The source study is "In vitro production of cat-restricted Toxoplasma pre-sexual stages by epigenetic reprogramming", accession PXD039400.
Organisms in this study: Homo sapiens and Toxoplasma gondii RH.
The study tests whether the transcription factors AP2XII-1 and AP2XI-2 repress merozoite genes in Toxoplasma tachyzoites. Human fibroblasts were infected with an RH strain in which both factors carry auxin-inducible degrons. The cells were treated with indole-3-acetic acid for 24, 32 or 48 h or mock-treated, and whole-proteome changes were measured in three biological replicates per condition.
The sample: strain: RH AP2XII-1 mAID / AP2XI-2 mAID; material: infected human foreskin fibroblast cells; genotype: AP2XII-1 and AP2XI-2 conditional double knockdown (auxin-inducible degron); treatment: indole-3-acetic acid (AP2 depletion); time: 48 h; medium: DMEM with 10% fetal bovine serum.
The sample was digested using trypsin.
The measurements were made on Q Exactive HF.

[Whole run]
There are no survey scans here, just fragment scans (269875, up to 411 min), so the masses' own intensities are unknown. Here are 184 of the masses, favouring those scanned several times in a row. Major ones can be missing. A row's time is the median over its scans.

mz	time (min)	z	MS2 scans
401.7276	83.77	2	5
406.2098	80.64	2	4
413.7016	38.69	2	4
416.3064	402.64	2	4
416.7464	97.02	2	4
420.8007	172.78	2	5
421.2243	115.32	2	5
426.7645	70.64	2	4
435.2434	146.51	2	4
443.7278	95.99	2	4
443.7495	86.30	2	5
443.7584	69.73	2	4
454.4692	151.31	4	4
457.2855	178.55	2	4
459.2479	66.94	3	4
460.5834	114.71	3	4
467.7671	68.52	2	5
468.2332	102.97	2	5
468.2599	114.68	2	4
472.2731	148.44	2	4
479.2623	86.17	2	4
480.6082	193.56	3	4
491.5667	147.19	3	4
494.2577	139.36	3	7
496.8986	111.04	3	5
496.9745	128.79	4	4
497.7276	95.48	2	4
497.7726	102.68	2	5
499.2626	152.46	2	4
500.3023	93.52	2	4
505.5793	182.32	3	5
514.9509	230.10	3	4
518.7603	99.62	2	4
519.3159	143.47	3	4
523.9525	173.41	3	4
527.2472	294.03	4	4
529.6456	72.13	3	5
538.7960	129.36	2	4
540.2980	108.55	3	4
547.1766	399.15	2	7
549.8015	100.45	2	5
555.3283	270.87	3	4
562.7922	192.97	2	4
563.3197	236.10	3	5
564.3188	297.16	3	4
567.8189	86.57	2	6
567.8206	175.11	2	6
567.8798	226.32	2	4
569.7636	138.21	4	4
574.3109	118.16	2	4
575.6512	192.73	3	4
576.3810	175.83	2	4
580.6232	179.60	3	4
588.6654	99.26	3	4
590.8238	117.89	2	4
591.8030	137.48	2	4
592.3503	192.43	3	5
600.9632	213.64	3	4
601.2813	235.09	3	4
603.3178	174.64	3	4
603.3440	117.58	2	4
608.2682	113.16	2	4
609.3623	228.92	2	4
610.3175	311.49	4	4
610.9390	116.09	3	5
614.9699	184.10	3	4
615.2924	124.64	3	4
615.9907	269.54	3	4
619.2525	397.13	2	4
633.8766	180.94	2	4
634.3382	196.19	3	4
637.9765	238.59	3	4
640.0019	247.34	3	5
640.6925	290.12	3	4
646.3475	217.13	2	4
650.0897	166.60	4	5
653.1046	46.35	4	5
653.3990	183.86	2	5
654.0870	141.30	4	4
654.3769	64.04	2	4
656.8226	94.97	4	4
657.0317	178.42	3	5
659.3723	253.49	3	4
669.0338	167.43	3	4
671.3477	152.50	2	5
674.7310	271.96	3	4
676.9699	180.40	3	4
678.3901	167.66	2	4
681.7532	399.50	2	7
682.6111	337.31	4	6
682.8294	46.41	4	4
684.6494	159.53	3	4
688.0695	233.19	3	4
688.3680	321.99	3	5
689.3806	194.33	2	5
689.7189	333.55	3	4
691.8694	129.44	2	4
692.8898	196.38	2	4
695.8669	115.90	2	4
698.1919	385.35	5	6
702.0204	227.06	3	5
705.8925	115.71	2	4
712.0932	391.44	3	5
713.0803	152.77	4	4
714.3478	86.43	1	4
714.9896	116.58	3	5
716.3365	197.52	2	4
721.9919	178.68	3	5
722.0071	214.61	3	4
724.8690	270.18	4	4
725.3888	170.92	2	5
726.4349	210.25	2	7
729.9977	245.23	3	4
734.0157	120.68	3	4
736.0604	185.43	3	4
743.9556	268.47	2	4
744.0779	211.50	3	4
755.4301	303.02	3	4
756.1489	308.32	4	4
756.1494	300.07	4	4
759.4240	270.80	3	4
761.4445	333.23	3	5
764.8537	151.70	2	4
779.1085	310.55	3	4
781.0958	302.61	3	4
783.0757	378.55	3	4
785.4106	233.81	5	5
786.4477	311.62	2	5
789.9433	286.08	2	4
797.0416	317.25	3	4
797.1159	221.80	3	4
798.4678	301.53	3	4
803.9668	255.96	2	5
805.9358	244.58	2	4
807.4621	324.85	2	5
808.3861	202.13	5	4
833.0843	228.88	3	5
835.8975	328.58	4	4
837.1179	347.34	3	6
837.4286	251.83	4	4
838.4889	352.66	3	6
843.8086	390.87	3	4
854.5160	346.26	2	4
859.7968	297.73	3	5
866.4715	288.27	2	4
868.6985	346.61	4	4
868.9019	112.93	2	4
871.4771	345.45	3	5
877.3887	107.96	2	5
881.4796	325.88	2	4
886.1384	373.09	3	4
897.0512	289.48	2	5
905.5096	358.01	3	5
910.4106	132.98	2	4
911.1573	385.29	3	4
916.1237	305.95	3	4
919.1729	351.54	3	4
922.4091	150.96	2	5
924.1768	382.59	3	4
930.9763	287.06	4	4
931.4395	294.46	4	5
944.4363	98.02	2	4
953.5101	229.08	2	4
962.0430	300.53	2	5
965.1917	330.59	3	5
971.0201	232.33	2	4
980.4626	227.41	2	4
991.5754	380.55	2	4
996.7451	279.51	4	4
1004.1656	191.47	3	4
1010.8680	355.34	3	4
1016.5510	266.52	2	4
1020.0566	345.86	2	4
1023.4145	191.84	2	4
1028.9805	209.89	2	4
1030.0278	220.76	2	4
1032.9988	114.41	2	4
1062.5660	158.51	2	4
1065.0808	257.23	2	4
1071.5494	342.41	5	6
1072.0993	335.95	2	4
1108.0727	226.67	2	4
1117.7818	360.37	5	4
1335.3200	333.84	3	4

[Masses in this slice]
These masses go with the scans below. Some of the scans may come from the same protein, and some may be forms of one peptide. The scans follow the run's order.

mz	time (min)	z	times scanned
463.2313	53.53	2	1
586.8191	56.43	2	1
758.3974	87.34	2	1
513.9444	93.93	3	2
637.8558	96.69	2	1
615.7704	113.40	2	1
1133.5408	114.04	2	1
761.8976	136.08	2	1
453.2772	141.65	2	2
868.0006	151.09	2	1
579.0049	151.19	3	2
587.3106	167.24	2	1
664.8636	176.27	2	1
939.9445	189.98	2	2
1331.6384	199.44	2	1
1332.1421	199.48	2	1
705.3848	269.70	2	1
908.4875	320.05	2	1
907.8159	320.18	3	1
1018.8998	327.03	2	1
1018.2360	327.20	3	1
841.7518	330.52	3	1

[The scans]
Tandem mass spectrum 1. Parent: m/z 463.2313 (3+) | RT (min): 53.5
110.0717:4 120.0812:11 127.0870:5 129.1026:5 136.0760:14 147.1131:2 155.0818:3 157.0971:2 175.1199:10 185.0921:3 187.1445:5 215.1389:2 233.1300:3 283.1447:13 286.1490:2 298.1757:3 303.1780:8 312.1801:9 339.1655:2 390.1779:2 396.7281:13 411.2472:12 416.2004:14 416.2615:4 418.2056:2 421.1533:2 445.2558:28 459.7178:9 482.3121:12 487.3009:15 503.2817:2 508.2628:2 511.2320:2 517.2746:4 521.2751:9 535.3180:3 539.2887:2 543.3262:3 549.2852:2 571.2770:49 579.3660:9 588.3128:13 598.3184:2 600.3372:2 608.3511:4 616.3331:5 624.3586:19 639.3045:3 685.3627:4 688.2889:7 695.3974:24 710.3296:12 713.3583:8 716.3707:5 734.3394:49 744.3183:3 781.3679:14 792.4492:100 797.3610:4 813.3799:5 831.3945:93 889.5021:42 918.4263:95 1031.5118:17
Likeliest peptide: GPTTISPYC[Carbamidomethyl]VHR
Estimated confidence: almost certain, 99%
Annotated peaks:
  110.0717 immonium H
  127.0870 a2
  136.0760 immonium Y
  155.0818 b2
  157.0971 internal-SP-28
  175.1199 y1
  185.0921 internal-SP
  187.1445 internal-TI-28
  215.1389 internal-TI
  298.1757 internal-ISP
  312.1801 y2
  339.1655 b4-18
  411.2472 y3
  416.2004 y6^2
  421.1533 internal-PYC[Carbamidomethyl]
  459.7178 y7^2
  539.2887 b6-18
  571.2770 y4
  734.3394 y5
  831.3945 y6
  918.4263 y7
  1031.5118 y8

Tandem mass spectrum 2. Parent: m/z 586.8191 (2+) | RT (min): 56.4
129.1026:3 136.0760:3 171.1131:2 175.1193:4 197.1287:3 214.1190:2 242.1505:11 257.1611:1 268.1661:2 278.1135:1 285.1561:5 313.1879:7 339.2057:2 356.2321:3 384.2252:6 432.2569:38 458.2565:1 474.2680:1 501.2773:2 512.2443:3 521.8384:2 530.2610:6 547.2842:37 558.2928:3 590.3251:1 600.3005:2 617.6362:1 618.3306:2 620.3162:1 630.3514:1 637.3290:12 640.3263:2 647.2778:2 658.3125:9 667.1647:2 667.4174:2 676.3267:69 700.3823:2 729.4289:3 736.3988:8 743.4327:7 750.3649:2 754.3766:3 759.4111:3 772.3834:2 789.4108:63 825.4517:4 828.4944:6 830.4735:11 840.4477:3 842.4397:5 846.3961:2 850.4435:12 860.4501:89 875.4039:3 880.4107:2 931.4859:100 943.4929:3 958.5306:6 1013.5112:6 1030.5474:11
Likeliest peptide: AAVAAIEN[Deamidated]GSLR
Estimated confidence: almost certain, 99%
Annotated peaks:
  171.1131 internal-AV
  175.1193 y1
  242.1505 b3
  313.1879 b4
  356.2321 a5
  384.2252 b5
  432.2569 y4
  530.2610 y5-17
  547.2842 y5
  658.3125 y6-18
  676.3267 y6
  772.3834 y7-17
  789.4108 y7
  842.4397 y8-18
  860.4501 y8
  931.4859 y9
  1030.5474 y10

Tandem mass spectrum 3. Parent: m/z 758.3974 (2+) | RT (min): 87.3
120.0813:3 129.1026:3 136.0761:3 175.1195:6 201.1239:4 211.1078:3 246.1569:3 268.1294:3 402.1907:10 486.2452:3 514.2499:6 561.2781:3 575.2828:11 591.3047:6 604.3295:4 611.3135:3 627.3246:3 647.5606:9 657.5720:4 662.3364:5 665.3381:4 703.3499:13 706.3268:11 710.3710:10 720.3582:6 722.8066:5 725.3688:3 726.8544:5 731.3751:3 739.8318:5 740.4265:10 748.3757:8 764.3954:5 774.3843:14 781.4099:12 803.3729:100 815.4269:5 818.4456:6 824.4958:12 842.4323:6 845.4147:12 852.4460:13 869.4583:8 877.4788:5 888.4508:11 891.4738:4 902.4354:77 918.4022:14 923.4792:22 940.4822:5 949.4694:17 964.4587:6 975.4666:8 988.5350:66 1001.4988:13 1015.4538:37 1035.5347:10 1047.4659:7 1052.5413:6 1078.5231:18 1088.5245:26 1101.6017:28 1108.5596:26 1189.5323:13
Likeliest peptide: LSLNSVGAAAAAEDAR
Estimated confidence: almost certain, 99%
Annotated peaks:
  175.1195 y1
  201.1239 b2
  246.1569 y2
  845.4147 y9
  902.4354 y10
  1001.4988 y11
Further peaks fit a co-eluting peptide: QAPPHIELSNSSPDPMAEAER, 3+, precursor 759.36. Ions: y5 575.2828, y7 803.3729, y8 918.4022, y9 1015.4538

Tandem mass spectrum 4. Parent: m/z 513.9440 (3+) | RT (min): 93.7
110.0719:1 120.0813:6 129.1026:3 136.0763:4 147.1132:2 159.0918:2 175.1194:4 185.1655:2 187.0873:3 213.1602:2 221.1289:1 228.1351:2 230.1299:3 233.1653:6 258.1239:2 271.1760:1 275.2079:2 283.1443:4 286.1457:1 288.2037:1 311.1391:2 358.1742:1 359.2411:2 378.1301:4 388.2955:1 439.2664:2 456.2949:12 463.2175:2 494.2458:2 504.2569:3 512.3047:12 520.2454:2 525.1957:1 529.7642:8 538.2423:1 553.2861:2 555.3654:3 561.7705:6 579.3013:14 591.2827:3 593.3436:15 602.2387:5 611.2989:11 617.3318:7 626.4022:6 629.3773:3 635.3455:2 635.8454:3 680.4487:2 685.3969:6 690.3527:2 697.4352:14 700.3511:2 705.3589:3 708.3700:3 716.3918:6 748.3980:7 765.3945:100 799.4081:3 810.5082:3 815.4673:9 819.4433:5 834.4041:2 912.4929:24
Likeliest peptide: QTEQDLQAAVPALR
Estimated confidence: highly likely, 90%
Annotated peaks:
  175.1194 y1
  271.1760 y2-17
  288.2037 y2
  359.2411 y3
  439.2664 y4-17
  456.2949 y4
  555.3654 y5
  602.2387 b5
  626.4022 y6
  697.4352 y7

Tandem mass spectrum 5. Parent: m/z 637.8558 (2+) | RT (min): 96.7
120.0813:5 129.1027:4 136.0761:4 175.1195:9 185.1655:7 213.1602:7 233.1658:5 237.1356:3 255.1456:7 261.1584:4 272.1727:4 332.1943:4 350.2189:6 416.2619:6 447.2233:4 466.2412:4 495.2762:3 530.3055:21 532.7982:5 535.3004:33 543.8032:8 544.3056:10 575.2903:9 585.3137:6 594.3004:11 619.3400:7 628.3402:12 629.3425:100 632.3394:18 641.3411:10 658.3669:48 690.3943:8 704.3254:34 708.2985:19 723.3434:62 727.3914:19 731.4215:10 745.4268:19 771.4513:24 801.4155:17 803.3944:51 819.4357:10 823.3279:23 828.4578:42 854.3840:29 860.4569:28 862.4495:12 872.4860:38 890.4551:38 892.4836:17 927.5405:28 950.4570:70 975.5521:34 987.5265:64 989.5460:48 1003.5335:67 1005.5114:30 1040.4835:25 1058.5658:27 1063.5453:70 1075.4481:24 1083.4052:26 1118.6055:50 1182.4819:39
Likeliest peptide: RIWEAAYLPR
Estimated confidence: almost certain, 99%
Annotated peaks:
  136.0761 immonium Y
  175.1195 y1
  255.1456 y2-17
  272.1727 y2
  585.3137 b4
  629.3425 prec-17^2
  690.3943 y6
  727.3914 b6
  819.4357 y7
  890.4551 b7
  1003.5335 b8
  1005.5114 y8
  1118.6055 y9
Further peaks fit a co-eluting peptide: HVQTAGEMADTLQNQLR, 3+, precursor 637.99. Ions: b2 237.1356, y3 416.2619, b4 466.2412, y4 530.3055, b6 594.3004, y5 658.3669, b7 723.3434, y6 771.4513, b8 854.3840, y8 987.5265, y9 1058.5658

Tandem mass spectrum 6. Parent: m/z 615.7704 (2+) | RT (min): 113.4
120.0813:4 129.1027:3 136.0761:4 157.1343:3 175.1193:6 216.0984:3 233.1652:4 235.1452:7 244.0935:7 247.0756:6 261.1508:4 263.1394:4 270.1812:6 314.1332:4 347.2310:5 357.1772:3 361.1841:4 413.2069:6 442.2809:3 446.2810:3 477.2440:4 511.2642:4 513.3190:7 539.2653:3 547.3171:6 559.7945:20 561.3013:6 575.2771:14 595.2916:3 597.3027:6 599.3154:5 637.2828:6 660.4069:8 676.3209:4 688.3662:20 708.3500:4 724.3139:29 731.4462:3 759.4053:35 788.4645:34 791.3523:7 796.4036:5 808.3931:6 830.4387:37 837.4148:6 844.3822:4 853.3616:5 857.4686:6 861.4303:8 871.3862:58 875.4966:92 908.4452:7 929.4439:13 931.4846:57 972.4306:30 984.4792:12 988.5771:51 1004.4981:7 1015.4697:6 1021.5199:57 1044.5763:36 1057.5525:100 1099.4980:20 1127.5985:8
Likeliest peptide: MDLFSC[Carbamidomethyl]GC[Carbamidomethyl]IK
Estimated confidence: almost certain, 99%
Annotated peaks:
  120.0813 immonium F
  129.1027 y1-18
  247.0756 b2
  637.2828 y5
  724.3139 y6
  871.3862 y7
  984.4792 y8
  1099.4980 y9
Further peaks fit a co-eluting peptide: NELSGALTGLTR, 2+, precursor 616.34. Ions: y1 175.1193, b2 244.0935, b3 357.1772, y6 660.4069, y7 731.4462, y8 788.4645, y9 875.4966, y10 988.5771, b11 1057.5525

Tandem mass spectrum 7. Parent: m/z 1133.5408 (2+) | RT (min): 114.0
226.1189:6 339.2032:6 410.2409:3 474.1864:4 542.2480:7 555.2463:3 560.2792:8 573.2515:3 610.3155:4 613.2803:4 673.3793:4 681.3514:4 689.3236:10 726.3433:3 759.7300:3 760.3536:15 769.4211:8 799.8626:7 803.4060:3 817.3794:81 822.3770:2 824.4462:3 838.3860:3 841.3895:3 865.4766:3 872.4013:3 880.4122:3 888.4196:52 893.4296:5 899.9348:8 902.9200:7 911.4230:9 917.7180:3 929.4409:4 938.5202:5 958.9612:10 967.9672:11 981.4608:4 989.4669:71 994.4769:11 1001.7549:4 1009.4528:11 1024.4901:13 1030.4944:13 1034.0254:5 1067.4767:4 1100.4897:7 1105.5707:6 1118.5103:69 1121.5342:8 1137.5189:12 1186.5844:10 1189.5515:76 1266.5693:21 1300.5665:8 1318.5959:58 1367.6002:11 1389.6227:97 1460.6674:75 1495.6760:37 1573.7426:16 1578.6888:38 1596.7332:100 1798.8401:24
Likeliest peptide: unassigned
Several fragments fit a peptide of similar m/z: DATGEVGELHGAETQTPQLAAEAETAGAEQEAGR, 3+, precursor 1132.20. Ions: b5 474.1864, y5 560.2792, b6 573.2515, y6 689.3236, y7 760.3536, y8 817.3794, b9 872.4013, y9 888.4196, y10 989.4669, b10 1009.4528, y11 1118.5103, b12 1137.5189, y12 1189.5515, b14 1367.6002, y14 1389.6227, y15 1460.6674, y16 1573.7426

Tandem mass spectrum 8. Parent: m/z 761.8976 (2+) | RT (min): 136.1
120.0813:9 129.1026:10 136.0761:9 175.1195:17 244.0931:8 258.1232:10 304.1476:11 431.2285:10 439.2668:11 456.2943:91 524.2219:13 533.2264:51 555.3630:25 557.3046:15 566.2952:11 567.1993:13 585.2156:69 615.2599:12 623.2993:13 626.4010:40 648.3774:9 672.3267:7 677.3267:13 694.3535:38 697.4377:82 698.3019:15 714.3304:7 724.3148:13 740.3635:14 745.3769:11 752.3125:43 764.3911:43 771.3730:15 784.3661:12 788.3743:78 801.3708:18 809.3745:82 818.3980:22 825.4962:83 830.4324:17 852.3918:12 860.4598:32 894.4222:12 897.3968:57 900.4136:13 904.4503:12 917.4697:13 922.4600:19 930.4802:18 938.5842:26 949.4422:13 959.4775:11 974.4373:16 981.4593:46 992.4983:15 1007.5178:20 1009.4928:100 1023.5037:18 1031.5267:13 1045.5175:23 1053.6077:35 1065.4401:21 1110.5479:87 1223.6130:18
Against scan 4, the neutral mass is about 17.03 Da lighter. The peaks in common include that scan's y1, y4, y5, y6 and y7. Moved by the same mass: that scan's b5 to 585.2156.
Likeliest peptide: [Gln->pyro-Glu]-QTEQDLQAAVPALR
Estimated confidence: almost certain, 99%
Annotated peaks:
  175.1195 y1
  439.2668 y4-17
  456.2943 y4
  555.3630 y5
  585.2156 b5
  626.4010 y6
  697.4377 y7
  698.3019 b6
  825.4962 y8
  897.3968 b8
  938.5842 y9
  1053.6077 y10

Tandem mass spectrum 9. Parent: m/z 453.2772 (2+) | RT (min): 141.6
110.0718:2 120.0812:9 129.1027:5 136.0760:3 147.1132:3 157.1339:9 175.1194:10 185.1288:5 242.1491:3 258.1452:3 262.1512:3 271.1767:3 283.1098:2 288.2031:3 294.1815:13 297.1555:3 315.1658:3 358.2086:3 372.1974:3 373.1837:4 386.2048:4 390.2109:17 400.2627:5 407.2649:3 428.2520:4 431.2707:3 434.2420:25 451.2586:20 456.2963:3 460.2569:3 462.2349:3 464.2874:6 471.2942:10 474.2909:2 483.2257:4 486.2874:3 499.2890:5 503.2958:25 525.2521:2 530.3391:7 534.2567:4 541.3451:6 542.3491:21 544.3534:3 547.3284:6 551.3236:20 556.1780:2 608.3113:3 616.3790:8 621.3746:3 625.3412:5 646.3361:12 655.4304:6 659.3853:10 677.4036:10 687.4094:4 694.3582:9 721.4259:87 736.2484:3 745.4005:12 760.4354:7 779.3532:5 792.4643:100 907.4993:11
Likeliest peptide: IAGLSGIFK
Estimated confidence: almost certain, 99%
Annotated peaks:
  120.0812 immonium F
  129.1027 y1-18
  147.1132 y1
  157.1339 a2
  185.1288 b2
  242.1491 b3
  258.1452 internal-GLS
  294.1815 y2
  315.1658 internal-GLSG
  407.2649 y3
  464.2874 y4
  471.2942 a6
  499.2890 b6
  551.3236 y5
  721.4259 y7
  792.4643 y8

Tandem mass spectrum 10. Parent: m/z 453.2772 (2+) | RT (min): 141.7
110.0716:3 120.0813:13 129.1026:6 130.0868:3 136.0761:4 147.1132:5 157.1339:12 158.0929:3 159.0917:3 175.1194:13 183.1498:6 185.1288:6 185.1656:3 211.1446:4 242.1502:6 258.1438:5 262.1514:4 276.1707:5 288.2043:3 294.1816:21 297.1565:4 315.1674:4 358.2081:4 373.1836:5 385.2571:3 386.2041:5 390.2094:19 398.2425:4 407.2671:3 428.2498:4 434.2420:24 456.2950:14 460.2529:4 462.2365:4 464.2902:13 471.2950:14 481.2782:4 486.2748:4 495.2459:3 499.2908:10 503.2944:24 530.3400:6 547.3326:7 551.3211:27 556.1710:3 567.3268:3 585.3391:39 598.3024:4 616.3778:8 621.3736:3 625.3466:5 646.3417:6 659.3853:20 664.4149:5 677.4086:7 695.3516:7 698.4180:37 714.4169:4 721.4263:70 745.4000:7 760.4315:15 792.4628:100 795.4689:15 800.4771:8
The same precursor as scan 9 and at about the same time. Recurring here: scan 9's b6, y1, y2, y3, y4, y5, y7 and y8.
Likeliest peptide: IAGLSGIFK
Estimated confidence: almost certain, 99%
Annotated peaks:
  120.0813 immonium F
  129.1026 y1-18
  130.0868 y1-17
  147.1132 y1
  157.1339 a2
  185.1288 b2
  242.1502 b3
  258.1438 internal-GLS
  276.1707 y2-18
  294.1816 y2
  315.1674 internal-GLSG
  407.2671 y3
  464.2902 y4
  471.2950 a6
  481.2782 b6-18
  499.2908 b6
  551.3211 y5
  721.4263 y7
  792.4628 y8

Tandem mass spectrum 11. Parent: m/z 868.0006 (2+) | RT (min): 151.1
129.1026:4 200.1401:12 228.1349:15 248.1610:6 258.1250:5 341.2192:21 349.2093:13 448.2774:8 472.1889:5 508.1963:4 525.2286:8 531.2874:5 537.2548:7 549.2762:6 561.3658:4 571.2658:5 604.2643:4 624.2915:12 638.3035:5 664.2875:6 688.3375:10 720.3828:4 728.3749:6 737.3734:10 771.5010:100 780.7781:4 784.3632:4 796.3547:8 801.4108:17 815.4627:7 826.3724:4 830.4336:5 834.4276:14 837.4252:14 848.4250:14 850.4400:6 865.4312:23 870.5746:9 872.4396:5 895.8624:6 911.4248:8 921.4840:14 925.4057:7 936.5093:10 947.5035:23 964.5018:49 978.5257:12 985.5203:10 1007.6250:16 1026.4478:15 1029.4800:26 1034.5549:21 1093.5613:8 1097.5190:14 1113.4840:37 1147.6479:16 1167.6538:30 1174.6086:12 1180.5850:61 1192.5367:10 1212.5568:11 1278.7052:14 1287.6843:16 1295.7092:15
Likeliest peptide: NILVQC[Carbamidomethyl]HVPLLVTTK
Estimated confidence: almost certain, 99%
Annotated peaks:
  129.1026 y1-18
  200.1401 a2
  228.1349 b2
  248.1610 y2
  341.2192 b3
  349.2093 y3
  448.2774 y4
  525.2286 internal-VQC[Carbamidomethyl]H
  531.2874 b9^2
  561.3658 y5
  728.3749 b6
  771.5010 y7
  848.4250 b7-17
  865.4312 b7
  870.5746 y8
  936.5093 a8
  964.5018 b8
  1007.6250 y9
  1167.6538 y10
  1278.7052 y11-17
  1295.7092 y11

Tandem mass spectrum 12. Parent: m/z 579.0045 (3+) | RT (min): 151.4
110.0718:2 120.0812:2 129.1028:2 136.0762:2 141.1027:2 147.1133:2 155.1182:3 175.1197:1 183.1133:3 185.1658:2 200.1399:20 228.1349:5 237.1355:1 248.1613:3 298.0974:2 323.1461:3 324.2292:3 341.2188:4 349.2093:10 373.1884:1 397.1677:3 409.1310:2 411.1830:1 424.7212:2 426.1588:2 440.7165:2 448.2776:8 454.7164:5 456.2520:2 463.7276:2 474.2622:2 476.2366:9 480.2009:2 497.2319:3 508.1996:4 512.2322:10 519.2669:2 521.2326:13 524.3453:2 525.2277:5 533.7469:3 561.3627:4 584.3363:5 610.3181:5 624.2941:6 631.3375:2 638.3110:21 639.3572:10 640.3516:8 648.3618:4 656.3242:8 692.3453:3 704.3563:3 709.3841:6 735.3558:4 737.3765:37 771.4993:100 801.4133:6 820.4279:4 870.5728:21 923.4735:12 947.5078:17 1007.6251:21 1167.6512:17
The same neutral mass as scan 11, at another charge and at about the same time. The peaks in common include scan 11's y2, y3, y4, y5, y7, y8, y9 and y10.
Likeliest peptide: NILVQC[Carbamidomethyl]HVPLLVTTK
Estimated confidence: almost certain, 99%
Annotated peaks:
  110.0718 immonium H
  129.1028 y1-18
  147.1133 y1
  200.1399 a2
  228.1349 b2
  237.1355 internal-HV
  248.1613 y2
  298.0974 internal-C[Carbamidomethyl]H
  324.2292 internal-PLL
  341.2188 b3
  349.2093 y3
  397.1677 internal-C[Carbamidomethyl]HV
  426.1588 internal-QC[Carbamidomethyl]H
  448.2776 y4
  524.3453 internal-PLLVT
  525.2277 internal-VQC[Carbamidomethyl]H
  561.3627 y5
  584.3363 y10^2
  639.3572 y11-18^2
  648.3618 y11^2
  771.4993 y7
  870.5728 y8
  1007.6251 y9
  1167.6512 y10

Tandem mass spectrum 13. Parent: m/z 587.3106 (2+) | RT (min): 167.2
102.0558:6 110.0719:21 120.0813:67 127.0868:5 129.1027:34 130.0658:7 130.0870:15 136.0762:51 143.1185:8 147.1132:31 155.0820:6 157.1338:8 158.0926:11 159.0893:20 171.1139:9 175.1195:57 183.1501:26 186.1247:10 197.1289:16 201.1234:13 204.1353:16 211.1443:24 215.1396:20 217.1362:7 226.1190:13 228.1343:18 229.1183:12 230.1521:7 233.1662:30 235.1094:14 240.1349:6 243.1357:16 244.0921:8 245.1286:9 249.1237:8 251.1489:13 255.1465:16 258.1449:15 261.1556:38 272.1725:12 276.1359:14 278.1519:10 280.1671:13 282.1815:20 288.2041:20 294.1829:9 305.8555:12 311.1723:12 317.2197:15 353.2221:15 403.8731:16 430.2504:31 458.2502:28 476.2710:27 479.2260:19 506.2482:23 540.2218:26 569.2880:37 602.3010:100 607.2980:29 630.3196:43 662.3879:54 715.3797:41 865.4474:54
Likeliest peptide: not identified

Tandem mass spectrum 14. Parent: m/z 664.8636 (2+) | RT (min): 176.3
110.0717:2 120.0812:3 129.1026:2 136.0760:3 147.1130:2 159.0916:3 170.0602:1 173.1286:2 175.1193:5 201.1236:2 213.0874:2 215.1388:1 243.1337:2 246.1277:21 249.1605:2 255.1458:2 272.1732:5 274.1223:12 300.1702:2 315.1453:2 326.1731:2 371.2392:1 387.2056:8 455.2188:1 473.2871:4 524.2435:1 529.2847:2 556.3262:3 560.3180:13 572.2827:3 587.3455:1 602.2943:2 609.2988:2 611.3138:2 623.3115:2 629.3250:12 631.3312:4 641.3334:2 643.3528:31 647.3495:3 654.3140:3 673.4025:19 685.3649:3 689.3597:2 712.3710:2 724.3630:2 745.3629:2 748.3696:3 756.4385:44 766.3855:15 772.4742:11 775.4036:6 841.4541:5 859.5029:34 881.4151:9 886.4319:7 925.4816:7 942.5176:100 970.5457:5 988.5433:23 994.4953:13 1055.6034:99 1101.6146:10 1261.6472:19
Likeliest peptide: C[Carbamidomethyl]IIWLSNAVPR
Estimated confidence: almost certain, 99%
Annotated peaks:
  159.0916 immonium W
  173.1286 internal-LS-28
  175.1193 y1
  201.1236 internal-LS
  246.1277 a2
  255.1458 y2-17
  272.1732 y2
  274.1223 b2
  300.1702 internal-IW
  371.2392 y3
  387.2056 b3
  556.3262 y5
  643.3528 y6
  756.4385 y7
  942.5176 y8
  1055.6034 y9
Further peaks fit a co-eluting peptide: WQVVDTPGILDHPLEDR, 3+, precursor 664.01. Ions: b2 315.1453, y5 629.3250, y6 766.3855, y7 881.4151, y8 994.4953

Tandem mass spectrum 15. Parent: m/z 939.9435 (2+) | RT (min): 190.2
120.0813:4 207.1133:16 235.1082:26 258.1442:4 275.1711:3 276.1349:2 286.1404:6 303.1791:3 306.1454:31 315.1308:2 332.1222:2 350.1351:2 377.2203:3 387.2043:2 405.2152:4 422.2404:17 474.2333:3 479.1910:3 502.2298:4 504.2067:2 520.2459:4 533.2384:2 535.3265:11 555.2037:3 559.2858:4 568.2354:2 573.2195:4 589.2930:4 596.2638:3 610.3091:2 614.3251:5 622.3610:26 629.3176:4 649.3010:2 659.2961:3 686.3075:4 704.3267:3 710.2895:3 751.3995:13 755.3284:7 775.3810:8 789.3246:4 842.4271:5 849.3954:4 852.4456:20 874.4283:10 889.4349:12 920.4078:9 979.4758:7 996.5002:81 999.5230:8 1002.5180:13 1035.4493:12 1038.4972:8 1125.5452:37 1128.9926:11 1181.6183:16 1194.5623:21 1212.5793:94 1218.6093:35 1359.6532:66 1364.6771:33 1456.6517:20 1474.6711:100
Likeliest peptide: SFAVDFSEGSTESLFQK
Estimated confidence: almost certain, 99%
Annotated peaks:
  120.0813 immonium F
  207.1133 a2
  235.1082 b2
  258.1442 y2-17
  275.1711 y2
  276.1349 internal-FQ
  286.1404 internal-AVD
  306.1454 b3
  332.1222 internal-DFS-18
  350.1351 internal-DFS
  377.2203 a4
  387.2043 b4-18
  405.2152 b4
  422.2404 y3
  502.2298 b5-18
  520.2459 b5
  535.3265 y4
  622.3610 y5
  649.3010 b6-18
  751.3995 y6
  852.4456 y7
  979.4758 y9-17
  996.5002 y9
  1125.5452 y10
  1194.5623 y11-18
  1212.5793 y11
  1359.6532 y12
  1456.6517 y13-18
  1474.6711 y13
Further peaks fit a co-eluting peptide: EGDPLFSQLNSVADVER, 2+, precursor 938.46. Ions: y5 589.2930, y8 889.4349, y9 1002.5180, y12 1364.6771

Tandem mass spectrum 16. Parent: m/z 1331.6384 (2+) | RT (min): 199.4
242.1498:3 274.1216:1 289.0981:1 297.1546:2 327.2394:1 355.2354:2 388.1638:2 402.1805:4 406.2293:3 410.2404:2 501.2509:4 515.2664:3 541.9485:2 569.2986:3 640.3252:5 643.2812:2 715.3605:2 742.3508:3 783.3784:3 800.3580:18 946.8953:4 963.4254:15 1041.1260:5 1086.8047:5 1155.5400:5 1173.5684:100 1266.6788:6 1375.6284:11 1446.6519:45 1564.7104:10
Likeliest peptide: GAIIC[Carbamidomethyl]VGSGASEIASDPLYC[Carbamidomethyl]AYSATK as its M+1 isotope
Estimated confidence: highly likely, 90%
Annotated peaks:
  242.1498 b3
  274.1216 internal-IC[Carbamidomethyl]
  327.2394 a4
  355.2354 b4
  406.2293 y4
  515.2664 b5
  569.2986 y5
  640.3252 y6
  800.3580 y7
  963.4254 y8
  1155.5400 y10-18
  1173.5684 y10
  1375.6284 y12
  1446.6519 y13

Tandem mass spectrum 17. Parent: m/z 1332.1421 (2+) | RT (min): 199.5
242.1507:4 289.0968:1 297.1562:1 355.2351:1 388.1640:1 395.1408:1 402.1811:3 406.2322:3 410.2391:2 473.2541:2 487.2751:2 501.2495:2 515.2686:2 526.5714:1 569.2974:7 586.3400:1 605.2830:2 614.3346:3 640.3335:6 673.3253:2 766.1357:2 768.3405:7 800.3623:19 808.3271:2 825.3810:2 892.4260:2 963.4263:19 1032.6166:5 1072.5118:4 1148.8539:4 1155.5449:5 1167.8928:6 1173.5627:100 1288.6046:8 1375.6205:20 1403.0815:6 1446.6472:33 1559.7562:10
Likeliest peptide: GAIIC[Carbamidomethyl]VGSGASEIASDPLYC[Carbamidomethyl]AYSATK as its M+2 isotope
Estimated confidence: almost certain, 99%
Annotated peaks:
  242.1507 b3
  355.2351 b4
  395.1408 internal-YC[Carbamidomethyl]A
  406.2322 y4
  487.2751 a5
  515.2686 b5
  569.2974 y5
  586.3400 a6
  614.3346 b6
  640.3335 y6
  768.3405 internal-PLYC[Carbamidomethyl]AY
  800.3623 y7
  963.4263 y8
  1155.5449 y10-18
  1173.5627 y10
  1288.6046 y11
  1375.6205 y12
  1446.6472 y13
  1559.7562 y14

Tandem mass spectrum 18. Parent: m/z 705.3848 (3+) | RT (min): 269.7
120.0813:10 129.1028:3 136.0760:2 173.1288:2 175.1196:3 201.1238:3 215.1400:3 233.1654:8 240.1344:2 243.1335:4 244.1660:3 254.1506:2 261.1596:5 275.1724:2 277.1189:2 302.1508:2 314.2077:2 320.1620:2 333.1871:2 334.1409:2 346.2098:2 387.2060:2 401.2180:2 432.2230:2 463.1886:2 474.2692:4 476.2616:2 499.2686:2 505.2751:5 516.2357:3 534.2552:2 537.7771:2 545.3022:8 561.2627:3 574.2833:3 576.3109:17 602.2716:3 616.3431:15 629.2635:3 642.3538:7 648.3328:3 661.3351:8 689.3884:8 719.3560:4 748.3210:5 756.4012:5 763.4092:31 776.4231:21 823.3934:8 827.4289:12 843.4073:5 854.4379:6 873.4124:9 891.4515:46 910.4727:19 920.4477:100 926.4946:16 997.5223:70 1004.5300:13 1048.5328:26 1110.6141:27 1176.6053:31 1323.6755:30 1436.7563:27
Likeliest peptide: KVDAPSGTAVALLDSIATATGR
Estimated confidence: highly likely, 90%
Annotated peaks:
  175.1196 y1
  333.1871 y3
  387.2060 y4-17
  499.2686 b11^2
  505.2751 y5
  576.3109 y6
  689.3884 y7
  756.4012 b8
  776.4231 y8
  827.4289 b9
  891.4515 y9
  926.4946 b10
  997.5223 b11
  1004.5300 y10
  1110.6141 b12

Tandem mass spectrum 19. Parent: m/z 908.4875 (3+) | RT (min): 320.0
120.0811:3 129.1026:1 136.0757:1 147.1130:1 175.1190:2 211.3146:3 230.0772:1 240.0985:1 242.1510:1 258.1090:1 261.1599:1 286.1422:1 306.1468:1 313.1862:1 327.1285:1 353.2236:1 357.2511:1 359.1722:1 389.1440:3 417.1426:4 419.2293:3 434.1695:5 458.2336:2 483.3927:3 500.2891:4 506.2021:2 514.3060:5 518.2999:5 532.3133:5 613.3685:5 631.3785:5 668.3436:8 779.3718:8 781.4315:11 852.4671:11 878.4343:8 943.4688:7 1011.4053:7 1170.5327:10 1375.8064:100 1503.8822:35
Likeliest peptide: DNFGVLQTDVEGAPSLLLALHQIDR as its M+2 isotope
Estimated confidence: highly likely, 90%
Annotated peaks:
  120.0811 immonium F
  175.1190 y1
  230.0772 b2
  240.0985 internal-EGA-18
  242.1510 internal-LQ
  258.1090 internal-EGA
  286.1422 internal-VEG
  417.1426 b4-17
  434.1695 b4
  668.3436 y5
  781.4315 y6
  852.4671 y7
  1375.8064 y12

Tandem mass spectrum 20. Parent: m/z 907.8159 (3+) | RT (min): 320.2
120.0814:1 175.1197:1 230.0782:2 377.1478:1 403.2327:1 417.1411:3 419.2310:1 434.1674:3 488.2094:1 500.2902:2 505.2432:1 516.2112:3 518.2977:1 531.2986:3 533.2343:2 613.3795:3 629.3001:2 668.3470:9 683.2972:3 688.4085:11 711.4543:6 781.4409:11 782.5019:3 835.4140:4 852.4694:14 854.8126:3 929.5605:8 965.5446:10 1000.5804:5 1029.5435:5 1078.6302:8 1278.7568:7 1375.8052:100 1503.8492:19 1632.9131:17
Likeliest peptide: DNFGVLQTDVEGAPSLLLALHQIDR
Estimated confidence: almost certain, 99%
Annotated peaks:
  120.0814 immonium F
  175.1197 y1
  230.0782 b2
  377.1478 b3
  403.2327 y3
  417.1411 b4-17
  434.1674 b4
  505.2432 a5
  516.2112 b5-17
  531.2986 y4
  533.2343 b5
  629.3001 b6-17
  668.3470 y5
  688.4085 y12^2
  781.4409 y6
  852.4694 y7
  965.5446 y8
  1029.5435 y19-18^2
  1078.6302 y9
  1278.7568 y11
  1375.8052 y12
  1503.8492 y14
  1632.9131 y15

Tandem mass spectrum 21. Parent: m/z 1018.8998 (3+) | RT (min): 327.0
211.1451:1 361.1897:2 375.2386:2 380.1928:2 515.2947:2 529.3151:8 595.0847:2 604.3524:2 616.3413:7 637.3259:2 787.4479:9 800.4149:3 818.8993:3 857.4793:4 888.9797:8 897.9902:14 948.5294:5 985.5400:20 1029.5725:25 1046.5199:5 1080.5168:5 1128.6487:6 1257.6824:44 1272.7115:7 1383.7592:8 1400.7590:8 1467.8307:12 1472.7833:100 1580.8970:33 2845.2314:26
Likeliest peptide: REFLQILEVEPLLPAGYVQQLSPGISR as its M+2 isotope
Estimated confidence: highly likely, 90%
Annotated peaks:
  211.1451 internal-PL
  375.2386 y3
  515.2947 b8^2
  529.3151 y5
  616.3413 y6
  787.4479 b6
  857.4793 y8
  985.5400 y9
  1029.5725 b8
  1128.6487 b9
  1257.6824 b10
  1467.8307 b12
  1472.7833 y14
  1580.8970 b13

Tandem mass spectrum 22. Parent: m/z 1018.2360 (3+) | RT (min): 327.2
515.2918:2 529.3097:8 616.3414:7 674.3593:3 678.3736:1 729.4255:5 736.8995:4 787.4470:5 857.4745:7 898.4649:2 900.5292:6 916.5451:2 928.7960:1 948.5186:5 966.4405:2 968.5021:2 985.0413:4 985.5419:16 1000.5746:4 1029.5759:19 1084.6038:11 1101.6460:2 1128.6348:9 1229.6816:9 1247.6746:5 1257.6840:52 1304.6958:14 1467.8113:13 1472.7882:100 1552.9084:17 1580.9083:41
Likeliest peptide: REFLQILEVEPLLPAGYVQQLSPGISR
Estimated confidence: almost certain, 99%
Annotated peaks:
  515.2918 b8^2
  529.3097 y5
  616.3414 y6
  674.3593 b5
  729.4255 y7
  736.8995 y14^2
  787.4470 b6
  857.4745 y8
  900.5292 b7
  985.0413 b17^2
  985.5419 y9
  1029.5759 b8
  1084.6038 y10
  1128.6348 b9
  1229.6816 a10
  1247.6746 y11
  1257.6840 b10
  1304.6958 y12
  1467.8113 b12
  1472.7882 y14
  1552.9084 a13
  1580.9083 b13

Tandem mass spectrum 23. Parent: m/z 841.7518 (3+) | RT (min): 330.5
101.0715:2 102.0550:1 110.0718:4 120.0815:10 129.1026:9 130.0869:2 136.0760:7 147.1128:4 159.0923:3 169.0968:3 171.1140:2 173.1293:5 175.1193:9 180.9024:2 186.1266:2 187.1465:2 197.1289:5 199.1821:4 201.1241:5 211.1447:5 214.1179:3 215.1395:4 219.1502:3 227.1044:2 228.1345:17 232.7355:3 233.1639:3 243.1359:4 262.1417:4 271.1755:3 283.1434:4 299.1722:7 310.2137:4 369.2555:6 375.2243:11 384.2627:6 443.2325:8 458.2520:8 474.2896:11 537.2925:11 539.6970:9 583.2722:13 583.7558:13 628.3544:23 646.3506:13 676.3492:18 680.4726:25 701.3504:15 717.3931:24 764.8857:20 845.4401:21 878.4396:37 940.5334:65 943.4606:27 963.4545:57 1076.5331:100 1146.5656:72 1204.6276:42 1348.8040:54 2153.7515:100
Likeliest peptide: not identified

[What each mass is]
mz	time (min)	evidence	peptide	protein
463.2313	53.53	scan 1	GPTTISPYC[Carbamidomethyl]VHR	3-ketoacyl-CoA reductase, putative (V4ZM35)
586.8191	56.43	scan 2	AAVAAIEN[Deamidated]GSLR	3-ketoacyl-CoA reductase, putative (V4ZM35)
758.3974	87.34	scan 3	LSLNSVGAAAAAEDAR	Ser/Thr phosphatase family protein (B6KGB5)
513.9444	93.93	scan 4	QTEQDLQAAVPALR	3-ketoacyl-CoA reductase, putative (V4ZM35)
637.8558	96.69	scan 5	RIWEAAYLPR	3-ketoacyl-CoA reductase, putative (V4ZM35)
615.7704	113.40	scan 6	MDLFSC[Carbamidomethyl]GC[Carbamidomethyl]IK	3-ketoacyl-CoA reductase, putative (V4ZM35)
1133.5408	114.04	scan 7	unassigned	-
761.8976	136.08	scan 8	[Gln->pyro-Glu]-QTEQDLQAAVPALR	3-ketoacyl-CoA reductase, putative (V4ZM35)
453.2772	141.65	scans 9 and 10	IAGLSGIFK	Ser/Thr phosphatase family protein (B6KGB5)
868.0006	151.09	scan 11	NILVQC[Carbamidomethyl]HVPLLVTTK	3-ketoacyl-CoA reductase, putative (V4ZM35)
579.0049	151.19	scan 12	NILVQC[Carbamidomethyl]HVPLLVTTK	3-ketoacyl-CoA reductase, putative (V4ZM35)
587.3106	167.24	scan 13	unassigned	-
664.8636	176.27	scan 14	C[Carbamidomethyl]IIWLSNAVPR	3-ketoacyl-CoA reductase, putative (V4ZM35)
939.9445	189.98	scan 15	SFAVDFSEGSTESLFQK	3-ketoacyl-CoA reductase, putative (V4ZM35)
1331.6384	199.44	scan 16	GAIIC[Carbamidomethyl]VGSGASEIASDPLYC[Carbamidomethyl]AYSATK as its M+1 isotope	3-ketoacyl-CoA reductase, putative (V4ZM35)
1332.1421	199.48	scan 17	GAIIC[Carbamidomethyl]VGSGASEIASDPLYC[Carbamidomethyl]AYSATK as its M+2 isotope	3-ketoacyl-CoA reductase, putative (V4ZM35)
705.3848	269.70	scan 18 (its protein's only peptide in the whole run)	KVDAPSGTAVALLDSIATATGR	4-hydroxy-tetrahydrodipicolinate reductase (B9PP40) (rests on one peptide)
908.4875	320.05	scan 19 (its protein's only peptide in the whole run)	DNFGVLQTDVEGAPSLLLALHQIDR as its M+2 isotope	Uncharacterized protein (B9Q763) (rests on one peptide)
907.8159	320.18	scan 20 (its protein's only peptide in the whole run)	DNFGVLQTDVEGAPSLLLALHQIDR	Uncharacterized protein (B9Q763) (rests on one peptide)
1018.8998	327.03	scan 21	REFLQILEVEPLLPAGYVQQLSPGISR as its M+2 isotope	Ser/Thr phosphatase family protein (B6KGB5)
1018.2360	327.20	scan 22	REFLQILEVEPLLPAGYVQQLSPGISR	Ser/Thr phosphatase family protein (B6KGB5)
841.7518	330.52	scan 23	unassigned	-

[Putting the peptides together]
- Scans 1, 2, 4, 5, 6, 8, 11, 12, 14, 15, 16 and 17: 9 peptides of 3-ketoacyl-CoA reductase, putative (BN1205_019350, V4ZM35, Toxoplasma gondii). These scans cover residues 1-10, 103-116, 120-136, 199-224, 242-256 and 276-320 of its 342 residues.
- Scans 3, 9, 10, 21 and 22: 3 peptides of Ser/Thr phosphatase family protein (BN1205_036090, B6KGB5, Toxoplasma gondii). These scans cover residues 120-128, 257-283 and 349-364 of its 496 residues.